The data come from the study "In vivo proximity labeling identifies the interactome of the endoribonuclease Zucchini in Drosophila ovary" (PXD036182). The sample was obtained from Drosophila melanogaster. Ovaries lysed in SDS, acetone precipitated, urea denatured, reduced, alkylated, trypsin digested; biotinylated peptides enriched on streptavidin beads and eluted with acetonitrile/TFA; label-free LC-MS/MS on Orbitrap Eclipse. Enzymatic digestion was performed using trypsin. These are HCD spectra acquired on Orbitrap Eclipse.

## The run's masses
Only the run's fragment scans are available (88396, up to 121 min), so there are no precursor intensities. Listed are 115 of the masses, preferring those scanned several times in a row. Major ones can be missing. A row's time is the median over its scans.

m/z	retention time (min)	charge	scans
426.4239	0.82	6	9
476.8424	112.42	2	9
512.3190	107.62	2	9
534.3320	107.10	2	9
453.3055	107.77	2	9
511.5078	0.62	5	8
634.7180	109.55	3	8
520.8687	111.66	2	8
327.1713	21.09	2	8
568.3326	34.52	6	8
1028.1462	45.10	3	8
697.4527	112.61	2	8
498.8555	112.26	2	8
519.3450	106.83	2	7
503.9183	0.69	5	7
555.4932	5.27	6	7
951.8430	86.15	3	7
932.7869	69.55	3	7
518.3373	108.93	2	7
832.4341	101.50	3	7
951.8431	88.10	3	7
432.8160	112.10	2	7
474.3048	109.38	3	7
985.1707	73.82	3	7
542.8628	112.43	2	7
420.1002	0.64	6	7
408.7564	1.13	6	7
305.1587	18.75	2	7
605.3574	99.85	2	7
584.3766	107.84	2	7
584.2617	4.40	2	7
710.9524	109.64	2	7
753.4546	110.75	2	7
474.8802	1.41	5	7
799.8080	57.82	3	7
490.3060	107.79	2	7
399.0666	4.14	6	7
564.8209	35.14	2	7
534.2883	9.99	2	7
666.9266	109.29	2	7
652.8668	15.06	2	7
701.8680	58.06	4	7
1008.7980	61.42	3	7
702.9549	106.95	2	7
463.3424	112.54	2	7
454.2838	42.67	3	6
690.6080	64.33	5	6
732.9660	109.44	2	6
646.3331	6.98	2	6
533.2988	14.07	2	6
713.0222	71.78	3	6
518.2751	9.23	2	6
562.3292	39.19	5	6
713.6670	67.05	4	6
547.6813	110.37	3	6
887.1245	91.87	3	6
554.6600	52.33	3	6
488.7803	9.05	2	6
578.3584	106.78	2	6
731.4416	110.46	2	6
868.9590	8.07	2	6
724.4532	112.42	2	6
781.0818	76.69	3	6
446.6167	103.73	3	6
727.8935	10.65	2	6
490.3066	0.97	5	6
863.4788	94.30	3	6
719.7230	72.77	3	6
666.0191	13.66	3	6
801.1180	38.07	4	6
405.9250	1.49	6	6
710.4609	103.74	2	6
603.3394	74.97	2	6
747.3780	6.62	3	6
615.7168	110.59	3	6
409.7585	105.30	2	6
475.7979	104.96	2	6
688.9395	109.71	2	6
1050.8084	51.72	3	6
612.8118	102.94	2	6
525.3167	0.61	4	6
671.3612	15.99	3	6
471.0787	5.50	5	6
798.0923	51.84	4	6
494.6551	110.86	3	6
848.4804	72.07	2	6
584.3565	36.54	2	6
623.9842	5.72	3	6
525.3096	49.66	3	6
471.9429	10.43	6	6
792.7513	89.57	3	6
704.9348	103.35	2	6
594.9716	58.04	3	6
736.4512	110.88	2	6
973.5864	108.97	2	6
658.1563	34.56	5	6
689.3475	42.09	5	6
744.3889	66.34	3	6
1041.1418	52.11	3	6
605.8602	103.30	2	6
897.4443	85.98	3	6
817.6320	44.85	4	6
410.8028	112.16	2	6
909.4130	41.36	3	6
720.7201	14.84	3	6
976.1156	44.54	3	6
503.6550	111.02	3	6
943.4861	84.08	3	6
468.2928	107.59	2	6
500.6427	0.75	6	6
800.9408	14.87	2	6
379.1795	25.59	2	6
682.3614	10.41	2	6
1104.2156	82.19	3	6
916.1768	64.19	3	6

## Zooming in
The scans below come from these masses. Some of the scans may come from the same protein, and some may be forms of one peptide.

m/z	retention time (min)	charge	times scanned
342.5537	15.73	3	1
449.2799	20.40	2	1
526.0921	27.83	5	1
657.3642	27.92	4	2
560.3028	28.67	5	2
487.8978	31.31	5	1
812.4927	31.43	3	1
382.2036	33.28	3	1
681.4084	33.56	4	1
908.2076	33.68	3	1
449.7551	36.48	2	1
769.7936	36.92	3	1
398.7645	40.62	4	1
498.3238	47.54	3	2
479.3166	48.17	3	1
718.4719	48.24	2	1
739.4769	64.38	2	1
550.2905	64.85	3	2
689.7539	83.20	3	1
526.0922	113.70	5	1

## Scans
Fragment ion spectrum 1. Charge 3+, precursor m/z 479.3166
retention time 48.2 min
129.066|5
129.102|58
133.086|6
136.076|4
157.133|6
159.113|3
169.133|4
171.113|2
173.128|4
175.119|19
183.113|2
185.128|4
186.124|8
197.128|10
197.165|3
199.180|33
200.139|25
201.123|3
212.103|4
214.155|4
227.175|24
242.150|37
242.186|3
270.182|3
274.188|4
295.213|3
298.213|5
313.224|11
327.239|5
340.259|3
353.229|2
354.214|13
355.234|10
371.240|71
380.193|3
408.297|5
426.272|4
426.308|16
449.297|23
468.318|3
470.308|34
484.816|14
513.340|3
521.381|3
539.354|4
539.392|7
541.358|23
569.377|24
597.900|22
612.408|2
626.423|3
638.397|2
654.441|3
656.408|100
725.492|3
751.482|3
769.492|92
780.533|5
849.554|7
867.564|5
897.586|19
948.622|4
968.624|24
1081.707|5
Peak labels: y1 +R = 175.12, y2 +V = 274.19, y3 +P = 371.24, y3++ = 186.12, y4 +V = 470.31, y5 +V = 569.38, y6 +S = 656.41, y7 +L = 769.49, y8 +K = 897.59, y8++ = 449.30, y9 +A = 968.62, y9++ = 484.82, y10 +L = 1081.71, y10++ = 541.36, y11++ +I = 597.90, y12++ +I = 654.44, b2 +GA = 129.07, b3 +I = 242.15, b4 +I = 355.23, b5 +L = 468.32, b6 +A = 539.35, b8 +KL = 780.53, b9 +S = 867.56, y3-H2O = 353.23, y3-NH3 = 354.21, y6-H2O = 638.40, y7-H2O = 751.48, b9-H2O = 849.55, b10-H2O = 948.62, a3 = 214.16, a4 = 327.24, internal AI-CO = 157.13, internal VP-CO = 169.13, internal LS-CO = 173.13, internal LS-H2O = 183.11, internal AI = 185.13, internal VP = 197.13, internal II-CO = 199.18, internal AK = 200.14, internal LS = 201.12, internal II = 227.18, internal KL = 242.19, internal AII = 298.21, internal LAK = 313.22, internal IIL = 340.26, internal ILAK = 426.31
Peptide: GAIILAKLSVVPVR (99%)
Source protein: Small ribosomal subunit protein uS5 (RpS2, P31009)

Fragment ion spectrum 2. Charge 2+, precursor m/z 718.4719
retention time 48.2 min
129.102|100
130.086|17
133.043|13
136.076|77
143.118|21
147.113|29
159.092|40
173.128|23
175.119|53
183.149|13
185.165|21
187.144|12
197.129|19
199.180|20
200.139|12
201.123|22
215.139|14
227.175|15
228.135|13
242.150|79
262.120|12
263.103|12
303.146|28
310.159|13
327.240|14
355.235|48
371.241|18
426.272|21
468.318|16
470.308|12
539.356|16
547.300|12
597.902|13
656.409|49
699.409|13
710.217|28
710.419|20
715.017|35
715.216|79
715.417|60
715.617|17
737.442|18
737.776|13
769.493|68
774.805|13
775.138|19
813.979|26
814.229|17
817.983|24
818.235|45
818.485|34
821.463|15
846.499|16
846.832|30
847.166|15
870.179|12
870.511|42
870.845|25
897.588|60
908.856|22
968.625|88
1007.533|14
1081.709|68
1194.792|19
Same neutral mass as scan 1, in a different charge state and at about the same time. Recurring here: that scan's y3, y4, y6, y7, y8, y9, y10 and y11++.
Peak labels: y1 +R = 175.12, y3 +PV = 371.24, y4 +V = 470.31, y6 +SV = 656.41, y7 +L = 769.49, y8 +K = 897.59, y9 +A = 968.63, y10 +L = 1081.71, y11 +I = 1194.79, y11++ = 597.90, b3 +GAI = 242.15, b4 +I = 355.24, b5 +L = 468.32, b6 +A = 539.36, a4 = 327.24
Peptide: GAIILAKLSVVPVR (99%)
Source protein: Small ribosomal subunit protein uS5 (RpS2, P31009)

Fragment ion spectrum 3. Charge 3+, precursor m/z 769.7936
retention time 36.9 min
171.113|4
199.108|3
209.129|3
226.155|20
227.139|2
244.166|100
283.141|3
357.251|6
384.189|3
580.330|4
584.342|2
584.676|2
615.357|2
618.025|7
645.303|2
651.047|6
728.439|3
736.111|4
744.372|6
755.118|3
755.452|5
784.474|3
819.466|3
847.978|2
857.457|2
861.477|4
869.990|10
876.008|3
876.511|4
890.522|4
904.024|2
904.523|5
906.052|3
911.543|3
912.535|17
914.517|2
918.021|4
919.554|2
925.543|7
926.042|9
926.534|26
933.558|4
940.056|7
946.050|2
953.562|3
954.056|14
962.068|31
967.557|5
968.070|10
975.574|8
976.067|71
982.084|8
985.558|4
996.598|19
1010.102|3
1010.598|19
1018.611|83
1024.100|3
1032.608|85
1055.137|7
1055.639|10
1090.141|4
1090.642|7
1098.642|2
Peak labels: y2 +PK = 244.17, y3 +I = 357.25, y15++ = 906.05, y18++ +GQI = 1055.14, y19+++ +P = 736.11, b2 +TP = 199.11, b4 +GQ = 384.19, b15++ = 869.99, b16++ +I = 926.53, b17++ +V = 976.07, b18++ +I = 1032.61, y2-H2O = 226.16, y2-NH3 = 227.14, b15-NH3++ = 861.48, b16-NH3++ = 918.02, b17-NH3++ = 967.56, b18-NH3++ = 1024.10, a2 = 171.11, internal PGQ = 283.14, y18++ iso1 = 1055.64
Peptide: TPGQILIRYQVQRANIVIPK (90%)
Source protein: Aldo-keto reductase 1B (Ar1, M9PF61)
Probably co-isolated: KINC(cam)EVIGC(cam)STDSQFTHLAWINTPRK (4+), giving y5 = 615.36, b5 = 645.30, y6 = 728.44, b6 = 744.37, b7 = 857.46, y7 = 914.52, y8 = 985.56, y9 = 1098.64

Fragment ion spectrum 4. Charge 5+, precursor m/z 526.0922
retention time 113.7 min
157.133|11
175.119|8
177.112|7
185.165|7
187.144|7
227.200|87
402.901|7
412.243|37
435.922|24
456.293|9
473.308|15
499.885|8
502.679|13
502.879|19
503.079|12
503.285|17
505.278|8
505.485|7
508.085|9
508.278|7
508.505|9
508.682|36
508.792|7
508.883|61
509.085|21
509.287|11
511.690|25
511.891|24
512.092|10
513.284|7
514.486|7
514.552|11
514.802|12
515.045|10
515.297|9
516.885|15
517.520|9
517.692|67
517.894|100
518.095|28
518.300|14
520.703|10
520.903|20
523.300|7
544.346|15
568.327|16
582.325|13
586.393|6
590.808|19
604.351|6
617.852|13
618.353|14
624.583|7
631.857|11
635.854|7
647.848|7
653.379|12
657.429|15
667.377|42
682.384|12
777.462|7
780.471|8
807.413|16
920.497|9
Peak labels: y5 = 473.31, y6 +I = 586.39, y8 +GH = 780.47, y12++ = 590.81, b9++ = 508.79, b10++ +F = 582.33, b11++ +V = 631.86, b12++ +A = 667.38
Peptide: AGQRTRFKAFVAIGDNNGHIGLGVK (90%)
Source protein: Small ribosomal subunit protein uS5 (RpS2, P31009)

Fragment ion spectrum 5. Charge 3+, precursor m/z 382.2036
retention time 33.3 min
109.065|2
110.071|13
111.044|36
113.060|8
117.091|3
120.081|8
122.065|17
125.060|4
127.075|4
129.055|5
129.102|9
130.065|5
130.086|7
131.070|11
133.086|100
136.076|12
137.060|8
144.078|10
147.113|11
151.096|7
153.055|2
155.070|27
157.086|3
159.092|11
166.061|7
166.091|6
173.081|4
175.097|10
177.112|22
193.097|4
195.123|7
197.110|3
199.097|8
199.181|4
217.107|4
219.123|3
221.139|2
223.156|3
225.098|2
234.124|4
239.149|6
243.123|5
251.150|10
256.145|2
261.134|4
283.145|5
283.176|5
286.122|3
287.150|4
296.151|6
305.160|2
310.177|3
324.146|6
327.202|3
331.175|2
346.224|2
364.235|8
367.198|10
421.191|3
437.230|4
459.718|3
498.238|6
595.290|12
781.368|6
Peak labels: y1 +K = 147.11, y2 +Y = 310.18, y3 +G = 367.20, y4 +M = 498.24, y5 +P = 595.29, y6 +W = 781.37, y7++ +H = 459.72, b3 +LIH = 364.24, y1-H2O = 129.10, y1-NH3 = 130.09, b3-H2O = 346.22, a2 = 199.18, imm. H = 110.07, imm. Y = 136.08, imm. W = 159.09
Peptide: LIHWPMGYK (99%)
Source protein: Aldo-keto reductase 1B (Ar1, M9PF61)

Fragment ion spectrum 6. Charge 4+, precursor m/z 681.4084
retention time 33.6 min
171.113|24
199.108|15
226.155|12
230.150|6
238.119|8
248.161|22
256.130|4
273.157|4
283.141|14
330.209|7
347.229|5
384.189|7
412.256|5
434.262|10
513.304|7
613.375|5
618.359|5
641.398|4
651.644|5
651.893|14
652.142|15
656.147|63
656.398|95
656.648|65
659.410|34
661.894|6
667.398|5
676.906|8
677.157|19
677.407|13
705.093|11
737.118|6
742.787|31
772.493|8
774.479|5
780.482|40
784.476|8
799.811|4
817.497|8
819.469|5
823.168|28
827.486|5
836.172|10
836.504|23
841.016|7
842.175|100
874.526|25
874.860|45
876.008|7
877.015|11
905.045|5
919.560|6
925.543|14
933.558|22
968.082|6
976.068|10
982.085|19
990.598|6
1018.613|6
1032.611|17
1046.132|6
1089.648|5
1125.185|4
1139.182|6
Relative to scan 3, this peptide measures about 415.25 Da heavier. The peaks in common include scan 3's b2, b4, b17++ and b18++. Shifted by that mass, divided by the ion's charge: scan 3's y2 to 659.41 (y6 here), y3 to 772.49 (y7 here), y19+++ to 874.53 (y23+++ here).
Peak labels: y2 +TK = 248.16, y3 +V = 347.23, y4 +S = 434.26, y6 +PK = 659.41, y6++ = 330.21, y7 +I = 772.49, y15++ = 841.02, y17+++ +RY = 667.40, y18+++ +I = 705.09, y19+++ +L = 742.79, y20+++ +I = 780.48, y21+++ +Q = 823.17, y22+++ +G = 842.18, y23+++ +P = 874.53, y23++++ = 656.15, b2 +TP = 199.11, b3 +G = 256.13, b4 +Q = 384.19, b17++ = 976.07, b18++ +I = 1032.61, y2-H2O = 230.15, y6-H2O = 641.40, b3-H2O = 238.12, a2 = 171.11, p-H2O++++ = 676.91, p-NH3++++ = 677.16, internal PK = 226.16, internal PGQ = 283.14, internal GQIL = 412.26, internal PKSVT = 513.30, y23++++ iso1 = 656.40, y23++++ iso2 = 656.65, p-NH3++++ iso1 = 677.41, y23+++ iso1 = 874.86
Peptide: TPGQILIRYQVQRANIVIPKSVTK (99%)
Source protein: Aldo-keto reductase 1B (Ar1, M9PF61)

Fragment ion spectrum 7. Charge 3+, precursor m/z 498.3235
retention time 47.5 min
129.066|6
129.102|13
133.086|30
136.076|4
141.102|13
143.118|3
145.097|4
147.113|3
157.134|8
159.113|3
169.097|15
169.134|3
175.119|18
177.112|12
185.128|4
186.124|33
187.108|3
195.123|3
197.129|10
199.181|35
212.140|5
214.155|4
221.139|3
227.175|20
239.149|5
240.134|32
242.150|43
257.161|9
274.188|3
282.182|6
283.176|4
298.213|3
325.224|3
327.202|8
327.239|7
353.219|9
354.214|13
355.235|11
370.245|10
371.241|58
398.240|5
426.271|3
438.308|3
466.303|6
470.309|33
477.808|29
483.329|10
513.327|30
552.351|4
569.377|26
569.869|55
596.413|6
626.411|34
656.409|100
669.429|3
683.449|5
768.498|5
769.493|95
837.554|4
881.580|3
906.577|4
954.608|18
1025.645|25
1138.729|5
Against scan 2, the neutral mass is about 57.02 Da heavier. Shared peaks include that scan's b3, b4, y1, y3, y4, y6 and y7. Moved by the same mass, divided by the ion's charge: that scan's y8 to 954.61, y9 to 1025.65, y10 to 1138.73, y11++ to 626.41.
Peak labels: y1 +R = 175.12, y2 +V = 274.19, y3 +P = 371.24, y3++ = 186.12, y4 +V = 470.31, y5 +V = 569.38, y6 +S = 656.41, y7 +L = 769.49, y8 +K(cam) = 954.61, y8++ = 477.81, y9 +A = 1025.65, y9++ = 513.33, y10 +L = 1138.73, y10++ = 569.87, y11++ +I = 626.41, b2 +GA = 129.07, b3 +I = 242.15, b4 +I = 355.24, b8 = 837.55, y2-NH3 = 257.16, y3-NH3 = 354.21, y5-NH3 = 552.35, b9-H2O = 906.58, a3 = 214.16, a4 = 327.24, internal AI-CO = 157.13, internal SV-CO = 159.11, internal SV-H2O = 169.10, internal VP-CO = 169.13, internal AI = 185.13, internal SV = 187.11, internal VP = 197.13, internal II-CO = 199.18, internal II = 227.18, internal AII = 298.21, internal LAK(cam) = 370.25, internal ILAK(cam) = 483.33
Peptide: GAIILAK(cam)LSVVPVR (90%)
Source protein: Small ribosomal subunit protein uS5 (RpS2, P31009)

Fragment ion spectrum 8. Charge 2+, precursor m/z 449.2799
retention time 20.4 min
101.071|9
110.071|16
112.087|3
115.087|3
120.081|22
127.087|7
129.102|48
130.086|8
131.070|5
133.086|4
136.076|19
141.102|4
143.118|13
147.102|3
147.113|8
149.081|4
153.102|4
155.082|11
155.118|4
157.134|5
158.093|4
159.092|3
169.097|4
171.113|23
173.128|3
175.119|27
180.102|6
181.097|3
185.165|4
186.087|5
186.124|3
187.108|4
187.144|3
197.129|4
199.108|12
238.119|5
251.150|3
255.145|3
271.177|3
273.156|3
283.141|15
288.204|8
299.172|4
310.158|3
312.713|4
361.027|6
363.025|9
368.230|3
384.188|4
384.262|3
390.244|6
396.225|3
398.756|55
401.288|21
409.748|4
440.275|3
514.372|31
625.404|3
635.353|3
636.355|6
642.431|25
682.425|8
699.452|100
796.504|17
Peak labels: y1 +R = 175.12, y2 +I = 288.20, y3 +L = 401.29, y4 +I = 514.37, y5 +Q = 642.43, y6 +G = 699.45, y7 +P = 796.50, y7++ = 398.76, b2 +TP = 199.11, b4 +GQ = 384.19, y1-NH3 = 158.09, y2-NH3 = 271.18, y3-NH3 = 384.26, y5-NH3 = 625.40, y6-NH3 = 682.43, y7-NH3++ = 390.24, b2-H2O = 181.10, b3-H2O = 238.12, a2 = 171.11, p-H2O++ = 440.28, internal PG-CO = 127.09, internal PG = 155.08, internal GQ = 186.09, internal PGQ = 283.14, internal GQI = 299.17, internal PGQI = 396.23, imm. Q = 101.07, imm. R-NH3 = 112.09
Peptide: TPGQILIR (99%)
Source protein: Aldo-keto reductase 1B (Ar1, M9PF61)

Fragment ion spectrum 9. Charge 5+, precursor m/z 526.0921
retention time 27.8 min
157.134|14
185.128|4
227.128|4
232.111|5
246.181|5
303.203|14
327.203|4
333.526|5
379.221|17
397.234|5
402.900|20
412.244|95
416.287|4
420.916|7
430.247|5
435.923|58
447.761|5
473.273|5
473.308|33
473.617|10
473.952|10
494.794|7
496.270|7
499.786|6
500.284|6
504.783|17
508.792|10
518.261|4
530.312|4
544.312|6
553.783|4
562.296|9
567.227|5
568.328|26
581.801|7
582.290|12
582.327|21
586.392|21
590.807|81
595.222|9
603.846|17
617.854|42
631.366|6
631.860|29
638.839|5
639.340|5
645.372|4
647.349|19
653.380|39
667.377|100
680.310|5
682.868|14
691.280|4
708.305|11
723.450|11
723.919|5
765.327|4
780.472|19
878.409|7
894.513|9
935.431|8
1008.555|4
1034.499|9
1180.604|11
Same precursor as scan 4, but 86 min earlier. The peaks in common include scan 4's b9++, b10++, b11++, b12++, y5, y6, y8 and y12++.
Peak labels: y2 +VK = 246.18, y3 +G = 303.20, y4 +L = 416.29, y5 +G = 473.31, y6 +I = 586.39, y7 +H = 723.45, y8 +G = 780.47, y9 +N = 894.51, y9++ = 447.76, y10 +N = 1008.56, y10++ = 504.78, y11++ +D = 562.30, y12 +G = 1180.60, y12++ = 590.81, y13++ +I = 647.35, y14++ +A = 682.87, b8++ = 473.27, b9++ +A = 508.79, b10++ +F = 582.33, b11++ +V = 631.86, b12++ +A = 667.38, b13++ +I = 723.92, y11-NH3++ = 553.78, y12-H2O++ = 581.80, y12-NH3++ = 582.29, y13-NH3++ = 638.84, b9-H2O++ = 499.79, internal AI-CO = 157.13, internal AI = 185.13, internal GLGV = 327.20, b9-H2O++ iso1 = 500.28, y13-NH3++ iso1 = 639.34
Peptide: AGQRTRFKAFVAIGDNNGHIGLGVK (99%)
Source protein: Small ribosomal subunit protein uS5 (RpS2, P31009)

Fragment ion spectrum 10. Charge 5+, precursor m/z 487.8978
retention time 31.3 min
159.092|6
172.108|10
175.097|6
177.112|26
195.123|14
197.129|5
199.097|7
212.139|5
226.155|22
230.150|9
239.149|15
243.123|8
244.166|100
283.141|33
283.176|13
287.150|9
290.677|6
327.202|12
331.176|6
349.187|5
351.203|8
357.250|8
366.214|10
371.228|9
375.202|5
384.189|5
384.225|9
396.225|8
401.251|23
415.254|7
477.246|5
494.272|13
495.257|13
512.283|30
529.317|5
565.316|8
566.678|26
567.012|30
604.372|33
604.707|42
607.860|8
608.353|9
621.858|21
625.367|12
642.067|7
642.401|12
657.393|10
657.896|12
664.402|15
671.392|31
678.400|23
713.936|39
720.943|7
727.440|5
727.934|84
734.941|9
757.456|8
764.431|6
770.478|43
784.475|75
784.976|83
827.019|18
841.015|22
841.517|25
Compared with scan 3, the neutral mass is about 128.09 Da heavier. The peaks in common include that scan's y2 and y3. Moved by the same mass: scan 3's b2 to 327.20 (b3 here), b4 to 512.28 (b5 here).
Peak labels: y2 +PK = 244.17, y3 +I = 357.25, y14+++ = 566.68, y15+++ +L = 604.37, y16+++ +I = 642.07, b2 +KT = 230.15, b3 +P = 327.20, b4 +G = 384.23, b5 +Q = 512.28, b6 +I = 625.37, y2-H2O = 226.16, b2-H2O = 212.14, b4-H2O = 366.21, b5-H2O = 494.27, b5-NH3 = 495.26, internal PGQ = 283.14, internal TPGQ = 384.19, internal PGQI = 396.23, y14+++ iso1 = 567.01, y15+++ iso1 = 604.71, y16+++ iso1 = 642.40
Peptide: KTPGQILIRYQVQRANIVIPK (90%)
Source protein: Aldo-keto reductase 1B (Ar1, M9PF61)

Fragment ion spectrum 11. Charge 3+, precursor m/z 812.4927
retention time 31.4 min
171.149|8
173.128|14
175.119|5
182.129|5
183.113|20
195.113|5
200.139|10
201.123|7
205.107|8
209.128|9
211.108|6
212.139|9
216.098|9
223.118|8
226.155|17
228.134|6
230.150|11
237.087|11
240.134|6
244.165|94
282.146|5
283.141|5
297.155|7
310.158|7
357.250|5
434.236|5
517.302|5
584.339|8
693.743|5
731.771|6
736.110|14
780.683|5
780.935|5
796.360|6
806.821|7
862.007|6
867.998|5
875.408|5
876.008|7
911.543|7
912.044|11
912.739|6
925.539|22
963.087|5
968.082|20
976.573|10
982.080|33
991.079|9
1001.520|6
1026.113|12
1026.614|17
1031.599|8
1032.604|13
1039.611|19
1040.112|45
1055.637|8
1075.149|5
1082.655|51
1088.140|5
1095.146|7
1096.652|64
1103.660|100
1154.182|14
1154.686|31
Same neutral mass as scan 10, in a different charge state and at about the same time. Shared peaks include scan 10's b2, y2 and y3.
Peak labels: y2 +PK = 244.17, y3 +I = 357.25, y17++ = 1026.61, y19++ +PG = 1103.66, y19+++ = 736.11, y20++ +T = 1154.18, b2 +KT = 230.15, b18++ = 1040.11, b19++ +I = 1096.65, y2-H2O = 226.16, y19-NH3++ = 1095.15, b2-H2O = 212.14, b18-NH3++ = 1031.60, b19-NH3++ = 1088.14, p-NH3+++ = 806.82, internal QV-CO = 200.14, internal QV = 228.13, internal PGQ = 283.14, y20++ iso1 = 1154.69
Peptide: KTPGQILIRYQVQRANIVIPK (90%)
Source protein: Aldo-keto reductase 1B (Ar1, M9PF61)

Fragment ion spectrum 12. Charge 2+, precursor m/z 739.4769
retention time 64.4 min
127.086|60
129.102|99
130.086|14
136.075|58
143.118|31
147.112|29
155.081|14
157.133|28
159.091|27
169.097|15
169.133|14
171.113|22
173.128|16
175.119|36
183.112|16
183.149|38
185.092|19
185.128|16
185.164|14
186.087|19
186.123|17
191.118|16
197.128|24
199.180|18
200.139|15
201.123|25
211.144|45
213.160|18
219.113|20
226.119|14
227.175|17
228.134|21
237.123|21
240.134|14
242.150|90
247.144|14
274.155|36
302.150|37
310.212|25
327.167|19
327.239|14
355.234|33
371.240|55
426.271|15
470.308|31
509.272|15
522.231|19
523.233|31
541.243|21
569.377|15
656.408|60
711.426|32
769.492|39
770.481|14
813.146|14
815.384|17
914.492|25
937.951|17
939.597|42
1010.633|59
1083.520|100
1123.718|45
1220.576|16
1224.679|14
Relative to scan 7, this peptide measures about 15.01 Da lighter. The peaks in common include that scan's b3, b4, y1, y3, y4, y5, y6 and y7. Moved by the same mass: that scan's y8 to 939.60, y9 to 1010.63, y10 to 1123.72.
Peak labels: y1 +R = 175.12, y3 +PV = 371.24, y4 +V = 470.31, y5 +V = 569.38, y6 +S = 656.41, y7 +L = 769.49, y8 +K(ac) = 939.60, y9 +A = 1010.63, y10 +L = 1123.72, b3 +GAI = 242.15, b4 +I = 355.23, a4 = 327.24, imm. K(ac) = 143.12
Peptide: GAIILAK(ac)LSVVPVR (99%)
Source protein: Small ribosomal subunit protein uS5 (RpS2, P31009)

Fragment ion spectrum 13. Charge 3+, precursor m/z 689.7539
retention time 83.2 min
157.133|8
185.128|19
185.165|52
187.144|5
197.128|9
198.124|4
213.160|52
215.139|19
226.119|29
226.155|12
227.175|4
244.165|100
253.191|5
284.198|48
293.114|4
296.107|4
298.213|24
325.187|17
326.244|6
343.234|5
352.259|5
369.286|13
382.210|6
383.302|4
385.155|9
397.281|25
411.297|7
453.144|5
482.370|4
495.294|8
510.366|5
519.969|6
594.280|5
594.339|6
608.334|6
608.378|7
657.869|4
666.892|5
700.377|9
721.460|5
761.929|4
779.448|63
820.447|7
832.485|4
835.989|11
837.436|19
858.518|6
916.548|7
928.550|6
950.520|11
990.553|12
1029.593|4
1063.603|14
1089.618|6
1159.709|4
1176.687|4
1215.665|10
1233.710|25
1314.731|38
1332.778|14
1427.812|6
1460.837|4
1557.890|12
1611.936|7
Peak labels: y2 +PK = 244.17, y3 +V = 343.23, y6 +GNW = 700.38, y7 +H = 837.44, y8 +L = 950.52, y9 +L = 1063.60, y10 +I = 1176.69, y11 +G = 1233.71, y12 +V = 1332.78, y12++ = 666.89, y13 +Q = 1460.84, y14 +P = 1557.89, y14++ = 779.45, y15++ +L = 835.99, b2 +VL = 213.16, b3 +A = 284.20, b4 +L = 397.28, b5 +L = 510.37, y2-H2O = 226.16, a2 = 185.17, a4 = 369.29, a5 = 482.37, internal LA-CO = 157.13, internal LA = 185.13, internal VP = 197.13, internal PQ-CO = 198.12, internal PQ = 226.12, internal LL = 227.18, internal LAL = 298.21, internal PQV = 325.19, internal PQVG = 382.21, internal LALL = 411.30, internal PQVGI = 495.29, internal PQVGIL = 608.38
Peptide: VLALLPQVGILLHGNWVPK (99%)
Source protein: FI17863p1 (Sin-RC, H0RNI5)

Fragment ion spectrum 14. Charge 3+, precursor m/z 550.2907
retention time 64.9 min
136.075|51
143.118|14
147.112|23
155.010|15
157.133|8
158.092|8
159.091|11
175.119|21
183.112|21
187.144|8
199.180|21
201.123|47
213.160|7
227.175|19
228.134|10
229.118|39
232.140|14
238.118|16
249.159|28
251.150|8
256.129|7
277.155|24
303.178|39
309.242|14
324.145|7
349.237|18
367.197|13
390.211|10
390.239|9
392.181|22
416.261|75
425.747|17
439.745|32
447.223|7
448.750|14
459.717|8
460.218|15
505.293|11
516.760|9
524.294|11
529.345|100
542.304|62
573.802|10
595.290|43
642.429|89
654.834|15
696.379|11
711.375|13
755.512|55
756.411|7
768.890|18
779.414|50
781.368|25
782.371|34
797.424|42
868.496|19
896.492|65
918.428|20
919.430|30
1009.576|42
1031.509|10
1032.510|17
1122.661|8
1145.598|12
Relative to scan 5, the neutral mass is about 504.26 Da heavier. Recurring here: that scan's y1, y3, y5, y6 and y7++. Moved by the same mass: scan 5's b3 to 868.50 (b7 here).
Peak labels: y1 +K = 147.11, y3 +GY = 367.20, y5 +PM = 595.29, y6 +W = 781.37, y7 +H = 918.43, y7++ = 459.72, y8 +I = 1031.51, b2 +LD = 229.12, b7 = 868.50, b7-H2O++ = 425.75, a2 = 201.12, internal LYL = 390.24, internal DLY = 392.18, imm. Y = 136.08, imm. W = 159.09
Peptide: LDLYLIHWPMGYK (99%)
Source protein: Aldo-keto reductase 1B (Ar1, M9PF61)

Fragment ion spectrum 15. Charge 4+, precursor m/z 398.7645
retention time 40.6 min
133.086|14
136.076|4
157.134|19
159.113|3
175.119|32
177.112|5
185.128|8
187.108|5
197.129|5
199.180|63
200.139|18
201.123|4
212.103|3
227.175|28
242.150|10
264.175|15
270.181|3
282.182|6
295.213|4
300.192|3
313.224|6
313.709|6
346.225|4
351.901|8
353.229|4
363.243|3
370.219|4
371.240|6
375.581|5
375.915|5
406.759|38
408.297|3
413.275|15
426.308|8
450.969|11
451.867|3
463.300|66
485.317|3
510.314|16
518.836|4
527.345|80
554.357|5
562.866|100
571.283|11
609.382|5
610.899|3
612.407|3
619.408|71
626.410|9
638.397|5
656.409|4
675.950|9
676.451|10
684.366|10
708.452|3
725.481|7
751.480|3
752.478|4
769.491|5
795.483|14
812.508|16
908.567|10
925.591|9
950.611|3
Compared with scan 7, this peptide measures about 99.08 Da heavier. Recurring here: scan 7's b3 and y1. Moved by the same mass, divided by the ion's charge: scan 7's y9++ to 562.87 (y10++ here), y10++ to 619.41 (y11++ here), y11++ to 675.95 (y12++ here).
Peak labels: y1 +R = 175.12, y4 +PVR = 527.35, y4++ = 264.18, y5 +V = 626.41, y5++ = 313.71, y6 +V = 725.48, y6++ = 363.24, y7 +S = 812.51, y7++ = 406.76, y8 +L = 925.59, y8++ = 463.30, y9+++ +K = 351.90, y10++ +A = 562.87, y10+++ = 375.58, y11++ +L = 619.41, y11+++ = 413.28, y12++ +I = 675.95, y12+++ = 450.97, b3 +GAI = 242.15, y4-NH3 = 510.31, y5-NH3 = 609.38, y6-NH3 = 708.45, y7-NH3 = 795.48, y8-NH3 = 908.57, y9-NH3++ = 518.84, y10-NH3++ = 554.36, y11-NH3++ = 610.90, internal AI-CO = 157.13, internal SV-CO = 159.11, internal AI = 185.13, internal SV = 187.11, internal VP = 197.13, internal II-CO = 199.18, internal AK = 200.14, internal LS = 201.12, internal II = 227.18, internal LSV-H2O = 282.18, internal LSV = 300.19, internal LAK = 313.22, internal PVR = 353.23, internal ILAK = 426.31, y10+++ iso1 = 375.92, y12++ iso1 = 676.45
Peptide: GAIILAKLSVVPVRR (99%)
Source protein: Small ribosomal subunit protein uS5 (RpS2, P31009)

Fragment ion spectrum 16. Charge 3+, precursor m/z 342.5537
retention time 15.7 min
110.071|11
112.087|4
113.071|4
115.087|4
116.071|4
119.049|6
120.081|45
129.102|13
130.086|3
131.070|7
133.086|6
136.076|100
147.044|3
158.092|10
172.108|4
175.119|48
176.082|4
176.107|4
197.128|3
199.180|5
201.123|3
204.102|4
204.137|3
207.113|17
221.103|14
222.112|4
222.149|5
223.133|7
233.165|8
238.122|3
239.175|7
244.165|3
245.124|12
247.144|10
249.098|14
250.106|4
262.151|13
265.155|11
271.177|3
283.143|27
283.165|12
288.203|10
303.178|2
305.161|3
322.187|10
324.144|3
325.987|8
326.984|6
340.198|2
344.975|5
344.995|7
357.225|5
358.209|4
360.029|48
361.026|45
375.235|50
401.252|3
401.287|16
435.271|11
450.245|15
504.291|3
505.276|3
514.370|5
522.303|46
Compared with scan 8, the neutral mass is about 128.09 Da heavier. Recurring here: scan 8's y1, y2, y3 and y4.
Peak labels: y1 +R = 175.12, y2 +I = 288.20, y3 +L = 401.29, y4 +I = 514.37, y1-NH3 = 158.09, y2-NH3 = 271.18, imm. R-NH3 = 112.09
Peptide: KTPGQILIR (90%)
Source protein: Aldo-keto reductase 1B (Ar1, M9PF61)

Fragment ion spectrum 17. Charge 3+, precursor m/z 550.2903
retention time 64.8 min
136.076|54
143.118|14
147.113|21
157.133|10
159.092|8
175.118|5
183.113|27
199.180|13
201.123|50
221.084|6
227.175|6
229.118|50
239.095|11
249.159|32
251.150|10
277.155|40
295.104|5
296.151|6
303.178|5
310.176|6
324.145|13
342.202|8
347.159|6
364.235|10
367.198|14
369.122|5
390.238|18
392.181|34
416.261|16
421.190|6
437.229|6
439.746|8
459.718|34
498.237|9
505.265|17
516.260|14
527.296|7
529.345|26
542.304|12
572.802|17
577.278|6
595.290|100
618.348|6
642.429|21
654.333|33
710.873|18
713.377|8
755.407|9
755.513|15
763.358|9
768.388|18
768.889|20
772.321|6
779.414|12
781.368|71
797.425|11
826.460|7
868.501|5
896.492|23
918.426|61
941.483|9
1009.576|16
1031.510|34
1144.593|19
The same precursor as scan 14 and at about the same time. Recurring here: scan 14's b2, y1, y3, y5, y6, y7, y7++ and y8.
Peak labels: y1 +K = 147.11, y2 +Y = 310.18, y3 +G = 367.20, y4 +M = 498.24, y5 +P = 595.29, y6 +W = 781.37, y7 +H = 918.43, y7++ = 459.72, y8 +I = 1031.51, y8++ = 516.26, y9 +L = 1144.59, y9++ = 572.80, y10++ +Y = 654.33, y11++ +L = 710.87, y12++ +D = 768.39, b2 +LD = 229.12, b3 +L = 342.20, b4 +Y = 505.27, b5 +L = 618.35, a2 = 201.12, internal LI-CO = 199.18, internal LI = 227.18, internal LY-CO = 249.16, internal IH = 251.15, internal LY = 277.16, internal HW-CO = 296.15, internal HW = 324.15, internal LIH = 364.24, internal LYL = 390.24, internal DLY = 392.18, internal IHW = 437.23, internal YLIH = 527.30, imm. Y = 136.08, imm. W = 159.09, y12++ iso1 = 768.89
Peptide: LDLYLIHWPMGYK (99%)
Source protein: Aldo-keto reductase 1B (Ar1, M9PF61)

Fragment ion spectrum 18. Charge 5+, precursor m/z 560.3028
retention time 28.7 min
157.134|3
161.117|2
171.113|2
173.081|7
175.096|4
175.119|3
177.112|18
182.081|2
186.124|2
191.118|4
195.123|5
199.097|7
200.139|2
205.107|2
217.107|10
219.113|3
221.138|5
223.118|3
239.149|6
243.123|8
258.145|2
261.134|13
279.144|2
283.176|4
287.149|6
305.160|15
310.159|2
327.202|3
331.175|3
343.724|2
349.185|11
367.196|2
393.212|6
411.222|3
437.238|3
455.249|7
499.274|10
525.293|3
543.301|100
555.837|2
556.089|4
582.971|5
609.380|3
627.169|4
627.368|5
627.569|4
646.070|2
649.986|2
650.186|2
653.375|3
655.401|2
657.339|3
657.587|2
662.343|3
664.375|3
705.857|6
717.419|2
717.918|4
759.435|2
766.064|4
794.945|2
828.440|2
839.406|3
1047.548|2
Peak labels: y1 +R = 175.12, y7 = 759.44, y15++ = 794.95, y22+++ = 766.06, b2 +AF = 219.11, a2 = 191.12
Peptide: AFVAIGDNNGHIGLGVKC(cam)SKEVATAIR (60%); or something else (40%)
Source protein: Small ribosomal subunit protein uS5 (RpS2, P31009), if the peptide is right

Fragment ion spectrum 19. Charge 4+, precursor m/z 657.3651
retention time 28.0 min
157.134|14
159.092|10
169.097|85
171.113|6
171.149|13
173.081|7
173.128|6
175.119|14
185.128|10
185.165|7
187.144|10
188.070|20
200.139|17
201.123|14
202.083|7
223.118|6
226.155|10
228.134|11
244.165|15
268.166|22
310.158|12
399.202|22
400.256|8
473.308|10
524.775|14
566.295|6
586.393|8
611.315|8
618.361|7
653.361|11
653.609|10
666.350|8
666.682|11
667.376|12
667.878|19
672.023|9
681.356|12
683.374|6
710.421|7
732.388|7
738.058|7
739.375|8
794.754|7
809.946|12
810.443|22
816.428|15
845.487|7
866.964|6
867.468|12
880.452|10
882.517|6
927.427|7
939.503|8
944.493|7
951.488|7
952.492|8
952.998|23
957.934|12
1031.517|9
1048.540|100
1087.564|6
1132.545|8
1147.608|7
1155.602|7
The same neutral mass as scan 4, in a different charge state, but 86 min earlier. Recurring here: scan 4's b12++, y5 and y6.
Peak labels: y5 = 473.31, y6 +I = 586.39, y15++ = 732.39, b12++ = 667.38, b15++ +IGD = 809.95, b16++ +N = 866.96, b18++ +NG = 952.49, b12++ iso1 = 667.88, b15++ iso1 = 810.44, b16++ iso1 = 867.47
Peptide: AGQRTRFKAFVAIGDNNGHIGLGVK (90%)
Source protein: Small ribosomal subunit protein uS5 (RpS2, P31009)

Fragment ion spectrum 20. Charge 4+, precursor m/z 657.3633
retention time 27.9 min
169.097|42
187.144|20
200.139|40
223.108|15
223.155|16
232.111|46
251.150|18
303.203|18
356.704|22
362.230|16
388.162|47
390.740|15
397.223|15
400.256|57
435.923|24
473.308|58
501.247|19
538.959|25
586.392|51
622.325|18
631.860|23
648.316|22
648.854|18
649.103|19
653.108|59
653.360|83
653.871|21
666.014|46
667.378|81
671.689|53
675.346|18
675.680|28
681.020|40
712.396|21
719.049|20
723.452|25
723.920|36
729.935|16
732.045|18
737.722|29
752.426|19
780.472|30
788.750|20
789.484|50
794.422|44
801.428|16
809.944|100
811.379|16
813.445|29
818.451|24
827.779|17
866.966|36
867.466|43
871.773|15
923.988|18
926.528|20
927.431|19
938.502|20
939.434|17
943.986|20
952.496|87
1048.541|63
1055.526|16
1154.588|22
Same neutral mass as scan 9, at another charge and at about the same time. Recurring here: scan 9's b11++, b12++, b13++, y3, y5, y6, y7 and y8.
Peak labels: y3 +GVK = 303.20, y5 +GL = 473.31, y6 +I = 586.39, y7 +H = 723.45, y7++ = 362.23, y8 +G = 780.47, y8++ = 390.74, b11++ = 631.86, b12++ +A = 667.38, b13++ +I = 723.92, b14++ +G = 752.43, b15++ +D = 809.94, b16++ +N = 866.97, b17++ +N = 923.99, b18++ +G = 952.50, b19+++ +H = 681.02, b21+++ +IG = 737.72, b23+++ +LG = 794.42, b15-NH3++ = 801.43, b18-NH3++ = 943.99, p-NH3++++ = 653.11, internal KA = 200.14, internal HI-CO = 223.16, internal HI = 251.15, p-NH3++++ iso1 = 653.36, b16++ iso1 = 867.47
Peptide: AGQRTRFKAFVAIGDNNGHIGLGVK (99%)
Source protein: Small ribosomal subunit protein uS5 (RpS2, P31009)

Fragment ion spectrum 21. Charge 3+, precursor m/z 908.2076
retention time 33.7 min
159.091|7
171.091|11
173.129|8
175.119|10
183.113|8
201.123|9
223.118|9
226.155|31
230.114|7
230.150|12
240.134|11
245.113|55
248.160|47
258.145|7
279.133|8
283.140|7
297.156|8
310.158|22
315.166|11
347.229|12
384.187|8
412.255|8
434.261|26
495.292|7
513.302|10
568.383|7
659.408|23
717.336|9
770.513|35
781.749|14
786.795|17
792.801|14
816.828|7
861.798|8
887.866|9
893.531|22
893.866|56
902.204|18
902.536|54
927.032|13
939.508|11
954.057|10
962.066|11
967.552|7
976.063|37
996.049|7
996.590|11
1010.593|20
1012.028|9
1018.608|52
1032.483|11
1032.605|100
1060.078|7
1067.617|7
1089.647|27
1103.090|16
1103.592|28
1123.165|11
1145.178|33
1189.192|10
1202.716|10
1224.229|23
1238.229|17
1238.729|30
The same neutral mass as scan 6, in a different charge state and at about the same time. Recurring here: that scan's b4, b17++, b18++, y2, y3, y4 and y6.
Peak labels: y2 +TK = 248.16, y3 +V = 347.23, y4 +S = 434.26, y6 +PK = 659.41, b4 = 384.19, b17++ = 976.06, b18++ +I = 1032.61, b20++ +PK = 1145.18, b22++ +SV = 1238.23, y2-H2O = 230.15, b17-NH3++ = 967.55, p-H2O+++ = 902.20, p-NH3+++ = 902.54, internal PGQ = 283.14, internal GQIL = 412.26, internal PKSVT = 513.30, b22++ iso1 = 1238.73
Peptide: TPGQILIRYQVQRANIVIPKSVTK (90%)
Source protein: Aldo-keto reductase 1B (Ar1, M9PF61)

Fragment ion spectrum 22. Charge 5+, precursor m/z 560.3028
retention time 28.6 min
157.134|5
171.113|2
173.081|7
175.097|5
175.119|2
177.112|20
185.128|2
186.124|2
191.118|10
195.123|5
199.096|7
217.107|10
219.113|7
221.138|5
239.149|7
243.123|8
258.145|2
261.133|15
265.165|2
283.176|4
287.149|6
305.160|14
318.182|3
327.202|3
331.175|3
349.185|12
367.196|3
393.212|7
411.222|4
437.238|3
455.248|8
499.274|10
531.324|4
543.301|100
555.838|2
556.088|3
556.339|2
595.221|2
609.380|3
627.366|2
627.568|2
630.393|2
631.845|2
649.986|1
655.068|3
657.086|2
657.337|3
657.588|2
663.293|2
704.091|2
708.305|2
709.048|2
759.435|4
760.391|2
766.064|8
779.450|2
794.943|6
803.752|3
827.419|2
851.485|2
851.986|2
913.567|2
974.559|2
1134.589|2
Peak labels: y1 +R = 175.12, y5 = 531.32, y6 +V = 630.39, y7 +E = 759.44, y9 +SK = 974.56, y10 +C(cam) = 1134.59, y11++ +K = 631.85, y15++ = 794.94, y16++ +I = 851.49, y22+++ = 766.06, y23+++ +I = 803.75, b2 +AF = 219.11, b3 +V = 318.18, a2 = 191.12, y16++ iso1 = 851.99
Peptide: AFVAIGDNNGHIGLGVKC(cam)SKEVATAIR (99%)
Source protein: Small ribosomal subunit protein uS5 (RpS2, P31009)

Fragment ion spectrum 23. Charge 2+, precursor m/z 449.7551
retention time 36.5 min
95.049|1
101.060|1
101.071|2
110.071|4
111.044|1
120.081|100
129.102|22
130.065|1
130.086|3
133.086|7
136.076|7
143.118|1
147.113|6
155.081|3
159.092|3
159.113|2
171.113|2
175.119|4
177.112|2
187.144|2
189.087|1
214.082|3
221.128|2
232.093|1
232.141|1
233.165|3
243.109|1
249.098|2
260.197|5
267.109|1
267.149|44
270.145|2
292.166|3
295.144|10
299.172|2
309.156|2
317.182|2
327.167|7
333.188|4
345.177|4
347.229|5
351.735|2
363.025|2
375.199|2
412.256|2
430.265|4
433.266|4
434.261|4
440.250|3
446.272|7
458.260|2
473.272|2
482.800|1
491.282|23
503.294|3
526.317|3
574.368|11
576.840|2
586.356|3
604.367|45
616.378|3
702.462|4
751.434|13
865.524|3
Peak labels: y1 +K = 147.11, y2 +L = 260.20, y3 +S = 347.23, y4 +S = 434.26, y5 +G = 491.28, y6 +L = 604.37, y7 +F = 751.43, b2 +FF = 295.14, y1-H2O = 129.10, y1-NH3 = 130.09, y5-H2O = 473.27, y6-H2O = 586.36, a2 = 267.15, internal LG-CO = 143.12, internal LG = 171.11, internal GSS-H2O = 214.08, internal GSS = 232.09, internal LGSS = 345.18, imm. F = 120.08
Peptide: FFLGSSLK (99%)
Source protein: Small ribosomal subunit protein uS5 (RpS2, P31009)

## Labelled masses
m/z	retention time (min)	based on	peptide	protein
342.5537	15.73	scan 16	KTPGQILIR	Ar1
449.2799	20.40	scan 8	TPGQILIR	Ar1
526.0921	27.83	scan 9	AGQRTRFKAFVAIGDNNGHIGLGVK	RpS2
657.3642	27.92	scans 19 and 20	AGQRTRFKAFVAIGDNNGHIGLGVK	RpS2
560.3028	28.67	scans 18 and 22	AFVAIGDNNGHIGLGVKC(cam)SKEVATAIR	RpS2
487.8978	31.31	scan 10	KTPGQILIRYQVQRANIVIPK	Ar1
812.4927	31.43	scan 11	KTPGQILIRYQVQRANIVIPK	Ar1
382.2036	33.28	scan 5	LIHWPMGYK	Ar1
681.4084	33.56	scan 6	TPGQILIRYQVQRANIVIPKSVTK	Ar1
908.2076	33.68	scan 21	TPGQILIRYQVQRANIVIPKSVTK	Ar1
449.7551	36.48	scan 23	FFLGSSLK	RpS2
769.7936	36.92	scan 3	TPGQILIRYQVQRANIVIPK	Ar1
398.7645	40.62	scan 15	GAIILAKLSVVPVRR	RpS2
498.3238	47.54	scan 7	GAIILAK(cam)LSVVPVR	RpS2
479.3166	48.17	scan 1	GAIILAKLSVVPVR	RpS2
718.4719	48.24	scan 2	GAIILAKLSVVPVR	RpS2
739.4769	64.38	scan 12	GAIILAK(ac)LSVVPVR	RpS2
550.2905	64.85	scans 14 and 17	LDLYLIHWPMGYK	Ar1
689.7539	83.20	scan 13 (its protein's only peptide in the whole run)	VLALLPQVGILLHGNWVPK	Sin-RC (rests on one peptide)
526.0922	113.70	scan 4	AGQRTRFKAFVAIGDNNGHIGLGVK	RpS2

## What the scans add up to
- Scans 1, 2, 4, 7, 9, 12, 15, 19, 20, 22 and 23: 5 peptides of Small ribosomal subunit protein uS5 (RpS2, P31009). These scans cover residues 79-86 and 101-150 of its 267 residues. Scan 18 may belong here too.
- Scans 3, 5, 6, 8, 10, 11, 14, 16, 17 and 21: 7 peptides of Aldo-keto reductase 1B (Ar1, M9PF61). These scans cover residues 140-152 and 276-300 of its 350 residues.